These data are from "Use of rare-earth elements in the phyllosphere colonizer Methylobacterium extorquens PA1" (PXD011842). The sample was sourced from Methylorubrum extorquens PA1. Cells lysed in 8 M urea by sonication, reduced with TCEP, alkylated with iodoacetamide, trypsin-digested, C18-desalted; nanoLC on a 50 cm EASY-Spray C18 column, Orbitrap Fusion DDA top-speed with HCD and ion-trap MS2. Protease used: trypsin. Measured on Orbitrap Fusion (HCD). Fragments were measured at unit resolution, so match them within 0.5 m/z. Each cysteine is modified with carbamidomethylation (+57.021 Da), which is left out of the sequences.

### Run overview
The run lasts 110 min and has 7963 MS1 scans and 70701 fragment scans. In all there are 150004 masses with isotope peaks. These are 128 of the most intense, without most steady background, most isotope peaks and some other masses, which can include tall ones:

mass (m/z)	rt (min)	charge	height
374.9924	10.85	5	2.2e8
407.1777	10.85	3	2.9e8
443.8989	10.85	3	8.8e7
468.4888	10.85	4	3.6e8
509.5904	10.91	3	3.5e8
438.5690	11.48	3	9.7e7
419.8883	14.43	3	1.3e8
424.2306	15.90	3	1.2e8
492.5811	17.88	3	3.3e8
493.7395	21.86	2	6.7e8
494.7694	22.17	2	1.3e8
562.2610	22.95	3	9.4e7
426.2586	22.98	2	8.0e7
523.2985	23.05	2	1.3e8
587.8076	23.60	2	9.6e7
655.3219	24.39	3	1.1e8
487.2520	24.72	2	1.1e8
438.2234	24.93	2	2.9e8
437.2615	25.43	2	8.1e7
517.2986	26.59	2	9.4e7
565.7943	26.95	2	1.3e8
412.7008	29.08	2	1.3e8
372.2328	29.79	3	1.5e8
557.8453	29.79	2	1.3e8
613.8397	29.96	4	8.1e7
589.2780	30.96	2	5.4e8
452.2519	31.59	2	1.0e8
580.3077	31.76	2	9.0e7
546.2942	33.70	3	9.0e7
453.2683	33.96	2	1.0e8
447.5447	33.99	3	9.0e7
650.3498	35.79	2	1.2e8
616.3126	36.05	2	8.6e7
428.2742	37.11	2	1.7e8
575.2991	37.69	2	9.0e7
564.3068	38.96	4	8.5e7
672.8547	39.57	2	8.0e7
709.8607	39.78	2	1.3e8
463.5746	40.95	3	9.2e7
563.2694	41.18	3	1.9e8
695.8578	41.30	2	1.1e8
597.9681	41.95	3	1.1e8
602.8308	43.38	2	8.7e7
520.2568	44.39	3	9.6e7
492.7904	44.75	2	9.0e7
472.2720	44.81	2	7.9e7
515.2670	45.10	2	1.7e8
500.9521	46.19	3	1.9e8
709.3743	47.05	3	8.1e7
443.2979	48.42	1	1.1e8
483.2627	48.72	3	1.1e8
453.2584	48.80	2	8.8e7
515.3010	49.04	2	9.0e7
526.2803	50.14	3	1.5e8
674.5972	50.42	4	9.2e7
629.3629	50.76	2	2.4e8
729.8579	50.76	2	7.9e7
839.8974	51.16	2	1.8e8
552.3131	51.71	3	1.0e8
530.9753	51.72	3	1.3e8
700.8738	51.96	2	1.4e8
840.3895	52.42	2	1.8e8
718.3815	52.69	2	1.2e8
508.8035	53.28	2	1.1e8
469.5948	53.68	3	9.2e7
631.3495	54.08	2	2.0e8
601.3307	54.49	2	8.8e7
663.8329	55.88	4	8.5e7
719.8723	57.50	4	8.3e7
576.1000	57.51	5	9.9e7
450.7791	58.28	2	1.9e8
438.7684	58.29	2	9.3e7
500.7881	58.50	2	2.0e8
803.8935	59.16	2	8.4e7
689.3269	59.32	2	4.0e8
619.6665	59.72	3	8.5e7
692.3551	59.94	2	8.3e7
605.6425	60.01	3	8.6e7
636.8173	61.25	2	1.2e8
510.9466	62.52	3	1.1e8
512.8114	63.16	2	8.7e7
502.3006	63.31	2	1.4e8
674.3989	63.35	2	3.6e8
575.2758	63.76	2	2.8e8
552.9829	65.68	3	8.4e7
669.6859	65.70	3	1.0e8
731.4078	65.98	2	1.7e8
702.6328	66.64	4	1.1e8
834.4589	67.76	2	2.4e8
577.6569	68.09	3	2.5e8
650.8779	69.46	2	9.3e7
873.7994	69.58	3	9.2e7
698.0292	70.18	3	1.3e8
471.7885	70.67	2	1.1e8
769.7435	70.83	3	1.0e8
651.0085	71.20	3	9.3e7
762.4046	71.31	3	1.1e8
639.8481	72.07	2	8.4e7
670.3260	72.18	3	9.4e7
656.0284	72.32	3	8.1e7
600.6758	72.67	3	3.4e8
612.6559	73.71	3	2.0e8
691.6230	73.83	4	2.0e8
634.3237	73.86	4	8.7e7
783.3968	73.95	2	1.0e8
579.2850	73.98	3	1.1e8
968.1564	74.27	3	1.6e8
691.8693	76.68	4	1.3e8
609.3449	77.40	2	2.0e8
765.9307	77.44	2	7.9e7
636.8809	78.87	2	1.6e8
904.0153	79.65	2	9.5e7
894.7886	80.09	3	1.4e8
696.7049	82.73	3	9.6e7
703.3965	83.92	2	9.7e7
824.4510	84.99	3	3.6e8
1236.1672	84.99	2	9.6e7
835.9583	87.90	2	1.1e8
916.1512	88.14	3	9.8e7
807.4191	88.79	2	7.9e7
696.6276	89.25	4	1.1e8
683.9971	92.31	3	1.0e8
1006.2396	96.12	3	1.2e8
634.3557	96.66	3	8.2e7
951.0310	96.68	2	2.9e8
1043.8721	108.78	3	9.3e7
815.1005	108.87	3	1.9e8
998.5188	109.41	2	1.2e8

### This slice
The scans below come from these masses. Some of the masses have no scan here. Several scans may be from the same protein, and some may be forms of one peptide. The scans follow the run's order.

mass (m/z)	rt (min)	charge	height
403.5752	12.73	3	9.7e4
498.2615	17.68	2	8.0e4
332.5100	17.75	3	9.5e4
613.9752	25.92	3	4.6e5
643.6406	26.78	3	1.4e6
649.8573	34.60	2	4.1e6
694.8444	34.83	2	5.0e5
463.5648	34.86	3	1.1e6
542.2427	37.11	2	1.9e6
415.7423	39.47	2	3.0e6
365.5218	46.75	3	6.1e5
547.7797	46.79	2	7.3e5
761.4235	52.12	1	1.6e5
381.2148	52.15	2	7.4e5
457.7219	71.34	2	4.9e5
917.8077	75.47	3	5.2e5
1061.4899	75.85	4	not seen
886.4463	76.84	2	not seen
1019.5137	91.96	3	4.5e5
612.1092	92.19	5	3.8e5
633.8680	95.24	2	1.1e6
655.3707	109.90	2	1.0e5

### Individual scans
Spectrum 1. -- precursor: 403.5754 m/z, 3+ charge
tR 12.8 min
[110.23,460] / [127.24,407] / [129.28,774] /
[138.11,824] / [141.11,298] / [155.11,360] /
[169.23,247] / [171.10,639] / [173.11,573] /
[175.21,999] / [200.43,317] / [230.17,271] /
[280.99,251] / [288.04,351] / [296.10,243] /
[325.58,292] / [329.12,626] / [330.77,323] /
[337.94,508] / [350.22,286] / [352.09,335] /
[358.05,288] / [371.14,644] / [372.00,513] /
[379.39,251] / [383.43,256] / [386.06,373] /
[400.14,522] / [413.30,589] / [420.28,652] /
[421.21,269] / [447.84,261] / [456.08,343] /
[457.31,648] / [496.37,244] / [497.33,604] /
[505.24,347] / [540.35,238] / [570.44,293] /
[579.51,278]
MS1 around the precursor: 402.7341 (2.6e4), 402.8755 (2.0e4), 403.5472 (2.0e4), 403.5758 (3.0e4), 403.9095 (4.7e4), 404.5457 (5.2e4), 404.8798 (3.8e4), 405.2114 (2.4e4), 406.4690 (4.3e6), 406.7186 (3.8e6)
Fragment matches: Imm-H 110.23, a2 173.11, y1 175.21, y7++ 386.06, y3 400.14, y4 457.31, y9++ 505.24, b5 540.35, y5 570.44
Interpretation: SIHTTVIGPKR (confident, 99%)
Protein: GTP pyrophosphokinase rsh (relA, A0A2N9APA2, Methylorubrum extorquens)

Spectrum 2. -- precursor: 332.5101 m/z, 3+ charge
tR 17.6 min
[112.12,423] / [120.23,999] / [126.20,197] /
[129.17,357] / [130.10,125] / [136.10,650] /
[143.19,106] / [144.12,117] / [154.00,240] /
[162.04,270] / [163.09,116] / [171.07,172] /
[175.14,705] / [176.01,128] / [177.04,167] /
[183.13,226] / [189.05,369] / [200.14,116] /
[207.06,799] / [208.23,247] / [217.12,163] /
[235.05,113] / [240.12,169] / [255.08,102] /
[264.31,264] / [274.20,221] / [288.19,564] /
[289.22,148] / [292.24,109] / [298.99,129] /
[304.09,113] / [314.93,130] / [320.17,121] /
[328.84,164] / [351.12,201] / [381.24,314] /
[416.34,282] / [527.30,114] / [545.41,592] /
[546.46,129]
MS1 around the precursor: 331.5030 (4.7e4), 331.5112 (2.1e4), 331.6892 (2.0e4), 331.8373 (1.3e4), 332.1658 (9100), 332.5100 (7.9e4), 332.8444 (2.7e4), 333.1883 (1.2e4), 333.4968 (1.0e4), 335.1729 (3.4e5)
Fragment matches: Imm-F 120.23, y1 175.14, a2 207.06, b2-H2O or b4-H2O++ 217.12, b2 235.05, y2 288.19, y6++ 381.24, y3 416.34, y4 545.41, y4 iso1 546.46
Interpretation: SFSEEKLR (probable, 95%)
Protein: GTP pyrophosphokinase rsh (relA, A0A2N9APA2, Methylorubrum extorquens)

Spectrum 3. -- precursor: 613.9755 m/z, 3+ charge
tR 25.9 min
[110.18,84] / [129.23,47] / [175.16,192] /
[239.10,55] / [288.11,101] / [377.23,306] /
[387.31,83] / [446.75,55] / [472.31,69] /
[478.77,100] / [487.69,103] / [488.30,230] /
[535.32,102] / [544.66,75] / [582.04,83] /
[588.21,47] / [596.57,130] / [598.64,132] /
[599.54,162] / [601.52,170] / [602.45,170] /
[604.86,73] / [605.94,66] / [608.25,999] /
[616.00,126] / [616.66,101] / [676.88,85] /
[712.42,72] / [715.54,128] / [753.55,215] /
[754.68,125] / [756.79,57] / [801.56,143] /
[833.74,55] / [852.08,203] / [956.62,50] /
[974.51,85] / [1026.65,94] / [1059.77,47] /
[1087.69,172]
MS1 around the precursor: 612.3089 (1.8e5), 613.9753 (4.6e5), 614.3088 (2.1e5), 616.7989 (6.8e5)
Fragment matches: Imm-H 110.18, y1 175.16, b2 239.10, y6++ 377.23, b8-H2O++ 478.77, b8++ 487.69, y4 488.30, b9++ 544.66, parent-H2O+++ 608.25, y5 616.66, b11++ 676.88, b12++ 712.42, y6 753.55, y6 iso1 754.68, y13++ 801.56, b14++ 833.74, y14++ 852.08, b8-H2O 956.62, b8 974.51, b9 1087.69
Interpretation: HTGREYETIHQALER (confident, 99%)
Protein: ATP-dependent Clp protease proteolytic subunit (clpP, A9W5F5, Methylorubrum extorquens)

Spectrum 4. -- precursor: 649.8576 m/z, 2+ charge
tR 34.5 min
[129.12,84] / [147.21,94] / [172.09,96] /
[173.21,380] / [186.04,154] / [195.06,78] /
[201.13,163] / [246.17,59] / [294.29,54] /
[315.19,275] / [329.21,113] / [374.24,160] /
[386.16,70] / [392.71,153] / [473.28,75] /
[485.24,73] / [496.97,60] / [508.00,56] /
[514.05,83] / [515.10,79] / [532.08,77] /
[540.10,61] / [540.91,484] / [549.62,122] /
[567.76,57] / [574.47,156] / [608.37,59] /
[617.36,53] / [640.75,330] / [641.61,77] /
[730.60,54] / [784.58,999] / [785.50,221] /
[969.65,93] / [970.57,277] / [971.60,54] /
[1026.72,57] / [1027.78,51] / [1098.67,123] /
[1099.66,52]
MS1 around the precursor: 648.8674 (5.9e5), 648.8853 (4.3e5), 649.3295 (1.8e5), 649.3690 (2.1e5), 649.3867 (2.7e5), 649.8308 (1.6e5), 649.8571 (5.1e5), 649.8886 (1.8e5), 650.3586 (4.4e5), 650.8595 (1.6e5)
Fragment matches: a2 173.21, b2 201.13, y2 246.17, b3 329.21, y3 374.24, b4 386.16, y7++ 392.71, y4 473.28, y10-H2O++ 540.91, y5 574.47, parent-H2O++ 640.75, y7 784.58, y7 iso1 785.50, y9 970.57, y9 iso1 971.60, y10 1098.67, y10 iso1 1099.66
Interpretation: TVQGEPLTVQAR (confident, 99%)
Protein: Fasciclin domain-containing protein (KEC54_20450, A0AAX3WFJ7, Methylorubrum extorquens)

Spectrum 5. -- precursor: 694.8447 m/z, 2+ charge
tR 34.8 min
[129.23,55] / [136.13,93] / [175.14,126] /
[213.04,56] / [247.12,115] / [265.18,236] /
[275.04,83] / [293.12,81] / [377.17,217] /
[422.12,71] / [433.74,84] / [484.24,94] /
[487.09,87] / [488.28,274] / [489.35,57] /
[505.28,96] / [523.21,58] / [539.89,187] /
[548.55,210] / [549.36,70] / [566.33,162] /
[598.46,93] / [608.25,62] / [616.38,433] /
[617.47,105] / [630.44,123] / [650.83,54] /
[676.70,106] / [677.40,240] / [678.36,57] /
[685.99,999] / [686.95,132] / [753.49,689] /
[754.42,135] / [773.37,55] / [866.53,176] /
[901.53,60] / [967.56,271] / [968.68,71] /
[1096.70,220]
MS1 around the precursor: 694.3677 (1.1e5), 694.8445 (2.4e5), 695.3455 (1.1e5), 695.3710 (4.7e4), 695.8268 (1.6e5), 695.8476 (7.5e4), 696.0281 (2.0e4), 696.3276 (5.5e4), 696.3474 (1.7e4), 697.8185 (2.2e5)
Against scan 3, this peptide measures about 451.23 Da lighter. The peaks in common include that scan's y1, y4, y5, y6 and y6++. Moved by the same mass: scan 3's b8 to 523.21 (b4 here).
Fragment matches: Imm-Y 136.13, y1 175.14, a2 265.18, b2-H2O 275.04, b2 293.12, y6++ 377.17, b3 422.12, y7++ 433.74, y8++ 484.24, y4 488.28, y4 iso1 489.35, b4-H2O 505.28, b4 523.21, y9-H2O++ 539.89, y5-H2O 598.46, y5 616.38, y5 iso1 617.47, y10++ 630.44, parent-H2O++ 685.99, y6 753.49, y6 iso1 754.42, b6 773.37, y7 866.53, b7 901.53, y8 967.56, y8 iso1 968.68, y9 1096.70
Interpretation: EYETIHQALER (confident, 99%)
Protein: ATP-dependent Clp protease proteolytic subunit (clpP, A9W5F5, Methylorubrum extorquens)

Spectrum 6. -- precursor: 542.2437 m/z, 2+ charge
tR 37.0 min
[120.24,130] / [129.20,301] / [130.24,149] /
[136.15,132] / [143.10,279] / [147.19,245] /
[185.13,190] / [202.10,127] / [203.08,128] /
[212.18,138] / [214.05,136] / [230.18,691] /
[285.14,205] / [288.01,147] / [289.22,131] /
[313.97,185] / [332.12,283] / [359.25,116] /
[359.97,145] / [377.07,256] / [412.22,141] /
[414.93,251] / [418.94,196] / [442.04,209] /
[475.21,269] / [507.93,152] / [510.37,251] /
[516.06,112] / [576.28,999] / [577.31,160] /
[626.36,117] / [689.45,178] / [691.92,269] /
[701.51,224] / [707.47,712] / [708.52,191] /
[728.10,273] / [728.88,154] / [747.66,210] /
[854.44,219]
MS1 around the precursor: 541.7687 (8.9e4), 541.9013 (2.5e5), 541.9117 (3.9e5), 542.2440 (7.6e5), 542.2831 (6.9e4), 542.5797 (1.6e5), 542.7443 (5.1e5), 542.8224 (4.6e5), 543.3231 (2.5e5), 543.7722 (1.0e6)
Fragment matches: Imm-F 120.24, y1-H2O 129.20, y1 147.19, a2 202.10, b2-H2O 212.18, b2 230.18, b3-H2O 359.25, b3 377.07, y5 475.21, y6 576.28, y6 iso1 577.31, y7-H2O 689.45, y7 707.47, y7 iso1 708.52, y8 854.44
Interpretation: DNFMTADAAK (confident, 99%)
Protein: ATP-dependent Clp protease proteolytic subunit (clpP, A9W5F5, Methylorubrum extorquens)

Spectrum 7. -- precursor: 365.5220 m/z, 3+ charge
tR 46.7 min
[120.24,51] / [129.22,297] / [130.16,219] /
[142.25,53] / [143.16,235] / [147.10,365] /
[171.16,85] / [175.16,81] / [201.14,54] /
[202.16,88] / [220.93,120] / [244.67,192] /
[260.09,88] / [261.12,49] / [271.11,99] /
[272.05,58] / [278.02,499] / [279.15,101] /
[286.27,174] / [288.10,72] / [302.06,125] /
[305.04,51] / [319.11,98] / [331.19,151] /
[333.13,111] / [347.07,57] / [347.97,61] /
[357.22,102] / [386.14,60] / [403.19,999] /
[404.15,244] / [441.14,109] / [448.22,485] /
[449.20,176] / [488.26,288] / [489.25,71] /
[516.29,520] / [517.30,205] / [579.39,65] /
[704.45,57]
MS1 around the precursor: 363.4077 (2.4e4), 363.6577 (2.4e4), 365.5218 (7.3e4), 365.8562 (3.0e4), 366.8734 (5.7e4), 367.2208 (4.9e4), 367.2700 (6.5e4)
Fragment matches: y1 147.10, b3++ 202.16, y2-H2O or a2 260.09, b2-NH3 271.11, y2 278.02, b2 288.10, b3-NH3 386.14, b3 403.19, y4 448.22, y4 iso1 449.20, b4 516.29, b4 iso1 517.30, y5 579.39, b6 704.45
Interpretation: MRDLMGIMK (confident, 99%)
Protein: Nucleoid-associated protein BK022_10135 (BK022_10135, A0A1S1P191, Methylorubrum extorquens)

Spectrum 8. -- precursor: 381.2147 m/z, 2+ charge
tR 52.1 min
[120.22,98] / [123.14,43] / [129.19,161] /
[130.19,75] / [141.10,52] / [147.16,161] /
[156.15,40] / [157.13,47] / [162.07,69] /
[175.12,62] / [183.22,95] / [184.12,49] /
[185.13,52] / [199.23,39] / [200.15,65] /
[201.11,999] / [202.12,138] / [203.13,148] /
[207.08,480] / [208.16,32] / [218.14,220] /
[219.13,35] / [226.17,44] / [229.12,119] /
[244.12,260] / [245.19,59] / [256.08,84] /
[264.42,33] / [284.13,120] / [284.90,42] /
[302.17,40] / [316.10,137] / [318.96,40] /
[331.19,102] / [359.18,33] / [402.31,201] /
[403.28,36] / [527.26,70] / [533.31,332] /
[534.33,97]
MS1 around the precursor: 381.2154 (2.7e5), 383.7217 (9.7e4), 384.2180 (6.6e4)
Fragment matches: y1-H2O 129.19, y1 147.16, y2-H2O 200.15, a2 201.11, y2 218.14, b2 229.12, y3 331.19, y4 402.31, y5 533.31, y5 iso1 534.33
Interpretation: DLMALAK (confident, 99%)
Protein: Fasciclin domain-containing protein (KEC54_20450, A0AAX3WFJ7, Methylorubrum extorquens)

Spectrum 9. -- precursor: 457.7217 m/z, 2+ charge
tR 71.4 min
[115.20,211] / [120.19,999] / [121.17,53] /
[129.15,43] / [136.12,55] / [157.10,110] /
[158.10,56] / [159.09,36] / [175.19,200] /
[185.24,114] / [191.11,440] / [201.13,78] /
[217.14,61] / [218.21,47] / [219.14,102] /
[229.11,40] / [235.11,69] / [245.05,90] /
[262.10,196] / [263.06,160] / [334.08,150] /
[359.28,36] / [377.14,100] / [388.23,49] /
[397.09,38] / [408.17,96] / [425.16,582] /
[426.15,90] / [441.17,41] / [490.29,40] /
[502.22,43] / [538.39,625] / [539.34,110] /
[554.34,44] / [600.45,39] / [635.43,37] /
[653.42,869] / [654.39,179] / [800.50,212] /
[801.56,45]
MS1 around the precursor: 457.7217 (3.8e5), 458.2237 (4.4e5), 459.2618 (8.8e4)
Fragment matches: b1 115.20, Imm-F 120.19, Imm-Y 136.12, y1-H2O 157.10, y1 175.19, y2-NH3 or b2-NH3 245.05, b2 or y2 262.10, b3-H2O 359.28, b3 377.14, y3-NH3 408.17, y3 425.16, y3 iso1 426.15, b4 490.29, y4 538.39, y4 iso1 539.34, y5 653.42, y5 iso1 654.39, y6 800.50, y6 iso1 801.56
Interpretation: (+43.01)-AFDIYSR (probable, 90%)
Protein: ATP-dependent Clp protease proteolytic subunit (clpP, A9W5F5, Methylorubrum extorquens)

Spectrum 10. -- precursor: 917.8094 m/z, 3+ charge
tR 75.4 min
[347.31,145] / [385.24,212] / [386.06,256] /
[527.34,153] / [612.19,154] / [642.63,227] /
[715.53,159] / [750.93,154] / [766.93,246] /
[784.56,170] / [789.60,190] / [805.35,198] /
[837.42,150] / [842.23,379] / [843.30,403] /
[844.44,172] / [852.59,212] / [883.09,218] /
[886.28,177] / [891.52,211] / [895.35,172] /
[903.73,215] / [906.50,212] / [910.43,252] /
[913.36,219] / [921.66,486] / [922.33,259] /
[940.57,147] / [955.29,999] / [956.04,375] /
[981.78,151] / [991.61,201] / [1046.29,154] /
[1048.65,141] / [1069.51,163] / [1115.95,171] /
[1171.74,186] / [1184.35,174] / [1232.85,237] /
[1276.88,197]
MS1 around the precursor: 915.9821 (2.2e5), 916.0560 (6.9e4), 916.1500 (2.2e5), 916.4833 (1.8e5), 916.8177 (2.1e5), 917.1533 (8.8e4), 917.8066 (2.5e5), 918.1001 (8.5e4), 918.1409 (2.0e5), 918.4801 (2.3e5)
Fragment matches: -
Interpretation: not identified

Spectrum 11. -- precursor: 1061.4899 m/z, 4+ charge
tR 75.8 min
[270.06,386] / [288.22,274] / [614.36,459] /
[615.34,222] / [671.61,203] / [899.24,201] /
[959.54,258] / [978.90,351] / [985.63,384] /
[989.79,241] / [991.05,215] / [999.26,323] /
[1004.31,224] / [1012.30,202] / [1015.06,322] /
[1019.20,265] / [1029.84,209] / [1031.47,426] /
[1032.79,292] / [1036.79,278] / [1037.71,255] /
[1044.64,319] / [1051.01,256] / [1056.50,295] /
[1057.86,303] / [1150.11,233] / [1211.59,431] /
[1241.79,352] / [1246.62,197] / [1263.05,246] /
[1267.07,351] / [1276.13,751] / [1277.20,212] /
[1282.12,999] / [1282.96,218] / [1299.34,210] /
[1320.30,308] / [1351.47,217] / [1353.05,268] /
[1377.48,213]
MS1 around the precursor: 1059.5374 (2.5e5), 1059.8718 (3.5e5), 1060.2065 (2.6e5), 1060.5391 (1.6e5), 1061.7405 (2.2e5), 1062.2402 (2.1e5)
Fragment matches: -
Interpretation: unknown

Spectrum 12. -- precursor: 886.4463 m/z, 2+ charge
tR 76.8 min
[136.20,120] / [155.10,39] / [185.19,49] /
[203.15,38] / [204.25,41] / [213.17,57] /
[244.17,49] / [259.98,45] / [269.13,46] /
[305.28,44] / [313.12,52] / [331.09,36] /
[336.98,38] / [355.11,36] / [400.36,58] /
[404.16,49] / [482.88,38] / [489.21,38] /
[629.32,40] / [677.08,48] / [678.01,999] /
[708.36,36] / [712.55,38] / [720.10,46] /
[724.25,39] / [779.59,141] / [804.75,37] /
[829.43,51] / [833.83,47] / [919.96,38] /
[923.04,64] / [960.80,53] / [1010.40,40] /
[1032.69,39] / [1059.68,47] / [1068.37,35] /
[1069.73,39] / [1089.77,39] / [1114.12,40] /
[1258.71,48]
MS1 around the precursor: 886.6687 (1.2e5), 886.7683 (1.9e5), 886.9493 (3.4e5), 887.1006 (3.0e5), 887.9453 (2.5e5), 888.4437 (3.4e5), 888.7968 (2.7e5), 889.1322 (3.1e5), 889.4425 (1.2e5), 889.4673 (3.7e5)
Fragment matches: b2-H2O 185.19, b2 203.15, y2 204.25, b3 259.98, y3 305.28, b4-H2O 313.12, b4 331.09, y4 404.16, y12++ 629.32, y13++ 678.01, y10 1089.77
Interpretation: SDGASPPAAWESLVVTGK (confident, 99%)
Protein: GTP pyrophosphokinase rsh (relA, A0A2N9APA2, Methylorubrum extorquens)

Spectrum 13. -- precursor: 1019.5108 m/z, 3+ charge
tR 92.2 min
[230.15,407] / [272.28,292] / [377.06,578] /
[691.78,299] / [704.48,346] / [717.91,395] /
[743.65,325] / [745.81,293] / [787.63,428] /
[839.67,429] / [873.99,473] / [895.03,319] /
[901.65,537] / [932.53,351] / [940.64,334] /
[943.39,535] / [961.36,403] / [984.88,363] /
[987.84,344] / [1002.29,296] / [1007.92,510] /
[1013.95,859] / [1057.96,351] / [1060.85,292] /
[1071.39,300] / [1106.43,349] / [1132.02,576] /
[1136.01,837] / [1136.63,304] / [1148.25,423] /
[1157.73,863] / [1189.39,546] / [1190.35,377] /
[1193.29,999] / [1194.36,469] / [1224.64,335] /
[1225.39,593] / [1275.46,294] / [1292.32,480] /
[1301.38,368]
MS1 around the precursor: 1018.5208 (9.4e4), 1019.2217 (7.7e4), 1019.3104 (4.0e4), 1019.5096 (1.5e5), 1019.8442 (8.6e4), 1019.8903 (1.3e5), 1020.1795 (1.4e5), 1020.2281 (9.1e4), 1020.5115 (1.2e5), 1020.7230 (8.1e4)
Fragment matches: b2 230.15, b3 377.06, y8 839.67, y26+++ 943.39, b18++ 984.88, y19++ 1060.85, y21++ 1132.02, y22++ 1189.39, y23++ 1224.64, y24++ 1275.46
Interpretation: DNFMTADAAKEFGLIDDILHKRPEPAAA (probable, 90%)
Protein: ATP-dependent Clp protease proteolytic subunit (clpP, A9W5F5, Methylorubrum extorquens)

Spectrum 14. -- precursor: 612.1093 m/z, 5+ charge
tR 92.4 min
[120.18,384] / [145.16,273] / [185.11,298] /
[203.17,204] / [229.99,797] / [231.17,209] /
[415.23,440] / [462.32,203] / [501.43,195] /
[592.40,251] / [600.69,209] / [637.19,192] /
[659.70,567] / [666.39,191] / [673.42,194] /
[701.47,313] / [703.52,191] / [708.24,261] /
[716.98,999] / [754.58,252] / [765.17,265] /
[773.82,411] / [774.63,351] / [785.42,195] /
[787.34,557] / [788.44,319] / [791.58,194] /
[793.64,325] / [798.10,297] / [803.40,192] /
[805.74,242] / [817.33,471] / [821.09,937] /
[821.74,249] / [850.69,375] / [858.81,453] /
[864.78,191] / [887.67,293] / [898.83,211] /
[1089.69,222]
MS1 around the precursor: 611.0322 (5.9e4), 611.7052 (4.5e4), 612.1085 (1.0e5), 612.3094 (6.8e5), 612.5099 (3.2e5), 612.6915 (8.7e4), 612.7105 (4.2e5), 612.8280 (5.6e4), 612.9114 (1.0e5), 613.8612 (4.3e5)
Fragment matches: Imm-F 120.18, b2 229.99, y12++ 659.70, y13++ 716.98, y14++ 773.82, y24+++ 850.69, y16++ 858.81, y10 1089.69
Interpretation: DNFMTADAAKEFGLIDDILHKRPEPAAA (probable, 90%)
Protein: ATP-dependent Clp protease proteolytic subunit (clpP, A9W5F5, Methylorubrum extorquens)

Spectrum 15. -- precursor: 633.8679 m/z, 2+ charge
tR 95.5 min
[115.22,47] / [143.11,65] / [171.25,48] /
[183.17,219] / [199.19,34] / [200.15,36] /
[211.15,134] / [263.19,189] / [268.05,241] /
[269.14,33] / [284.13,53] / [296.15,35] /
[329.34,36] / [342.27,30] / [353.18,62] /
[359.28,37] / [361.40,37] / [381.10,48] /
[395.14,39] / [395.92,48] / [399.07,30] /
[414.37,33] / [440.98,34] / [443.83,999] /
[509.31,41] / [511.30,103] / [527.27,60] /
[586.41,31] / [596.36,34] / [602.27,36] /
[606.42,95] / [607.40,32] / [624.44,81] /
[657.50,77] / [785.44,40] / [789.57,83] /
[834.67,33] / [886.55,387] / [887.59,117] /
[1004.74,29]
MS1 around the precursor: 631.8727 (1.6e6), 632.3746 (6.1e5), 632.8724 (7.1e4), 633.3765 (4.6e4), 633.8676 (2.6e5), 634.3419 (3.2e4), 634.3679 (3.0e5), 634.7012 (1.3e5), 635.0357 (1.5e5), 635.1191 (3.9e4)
Fragment matches: a2 143.11, b2 171.25, y2 263.19, b3 268.05, a4 353.18, y3-NH3 359.28, b4 381.10, y8++ 443.83, y7 789.57, y8 886.55, y8 iso1 887.59, b10 1004.74
Interpretation: GLPLPPGMKLPF (probable, 90%)
Protein: Nucleoid-associated protein BK022_10135 (BK022_10135, A0A1S1P191, Methylorubrum extorquens)

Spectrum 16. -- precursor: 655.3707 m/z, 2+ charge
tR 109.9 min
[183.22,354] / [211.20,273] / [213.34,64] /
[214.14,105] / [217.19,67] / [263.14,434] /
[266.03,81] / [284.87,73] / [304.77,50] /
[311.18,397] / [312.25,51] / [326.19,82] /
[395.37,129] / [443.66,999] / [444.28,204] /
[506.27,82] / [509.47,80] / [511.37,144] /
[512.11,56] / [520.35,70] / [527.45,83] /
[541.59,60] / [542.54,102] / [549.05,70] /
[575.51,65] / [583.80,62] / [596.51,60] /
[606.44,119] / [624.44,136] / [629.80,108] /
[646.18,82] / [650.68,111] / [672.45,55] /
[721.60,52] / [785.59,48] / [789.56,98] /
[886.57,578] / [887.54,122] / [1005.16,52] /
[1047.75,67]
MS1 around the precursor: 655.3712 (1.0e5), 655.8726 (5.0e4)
Fragment matches: b2 214.14, y2 263.14, b3 311.18, y7++ 395.37, y8++ 443.66, y10++ 549.05, parent-H2O++ 646.18, y7 789.56, y8 886.57, y8 iso1 887.54, b10 1047.75
Interpretation: (+43.01)-GLPLPPGMKLPF (possible, 40%)
Protein: Nucleoid-associated protein BK022_10135 (BK022_10135, A0A1S1P191, Methylorubrum extorquens), if the peptide is right

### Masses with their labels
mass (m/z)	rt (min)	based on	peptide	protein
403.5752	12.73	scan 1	SIHTTVIGPKR	relA
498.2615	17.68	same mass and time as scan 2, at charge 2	SFSEEKLR	relA
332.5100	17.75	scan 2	SFSEEKLR	relA
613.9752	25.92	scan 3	HTGREYETIHQALER	clpP
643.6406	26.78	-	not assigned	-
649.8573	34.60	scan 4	TVQGEPLTVQAR	Fasciclin domain-containing protein (A0AAX3WFJ7)
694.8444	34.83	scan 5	EYETIHQALER	clpP
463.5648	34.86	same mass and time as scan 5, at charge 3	EYETIHQALER	clpP
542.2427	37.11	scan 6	DNFMTADAAK	clpP
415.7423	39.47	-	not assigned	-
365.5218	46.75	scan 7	MRDLMGIMK	Nucleoid-associated protein BK022_10135 (A0A1S1P191)
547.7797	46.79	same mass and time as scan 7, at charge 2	MRDLMGIMK	Nucleoid-associated protein BK022_10135 (A0A1S1P191)
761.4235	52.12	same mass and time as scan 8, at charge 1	DLMALAK	Fasciclin domain-containing protein (A0AAX3WFJ7)
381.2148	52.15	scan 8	DLMALAK	Fasciclin domain-containing protein (A0AAX3WFJ7)
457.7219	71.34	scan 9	(+43.01)-AFDIYSR	clpP
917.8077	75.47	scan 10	not assigned	-
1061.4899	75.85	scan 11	not assigned	-
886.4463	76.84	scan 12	SDGASPPAAWESLVVTGK	relA
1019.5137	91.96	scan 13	DNFMTADAAKEFGLIDDILHKRPEPAAA	clpP
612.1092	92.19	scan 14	DNFMTADAAKEFGLIDDILHKRPEPAAA	clpP
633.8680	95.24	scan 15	GLPLPPGMKLPF	Nucleoid-associated protein BK022_10135 (A0A1S1P191)
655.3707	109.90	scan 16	(+43.01)-GLPLPPGMKLPF (only a guess)	Nucleoid-associated protein BK022_10135 (A0A1S1P191), if the peptide is right

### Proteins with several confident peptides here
- Scans 1, 2 and 12: 3 peptides of GTP pyrophosphokinase rsh (relA, A0A2N9APA2, Methylorubrum extorquens). These scans cover residues 305-315, 456-473 and 508-515 of its 743 residues.
- Scans 3, 5, 6, 9, 13 and 14: 5 peptides of ATP-dependent Clp protease proteolytic subunit (clpP, A9W5F5, Methylorubrum extorquens). These scans cover residues 26-32 and 166-208 of its 208 residues.
- Scans 4 and 8: 2 peptides of Fasciclin domain-containing protein (KEC54_20450, A0AAX3WFJ7, Methylorubrum extorquens). These scans cover residues 126-132 and 142-153 of its 190 residues.
- Scans 7 and 15: 2 peptides of Nucleoid-associated protein BK022_10135 (BK022_10135, A0A1S1P191, Methylorubrum extorquens). These scans cover residues 1-9 and 96-107 of its 107 residues. Scan 16 may belong here too.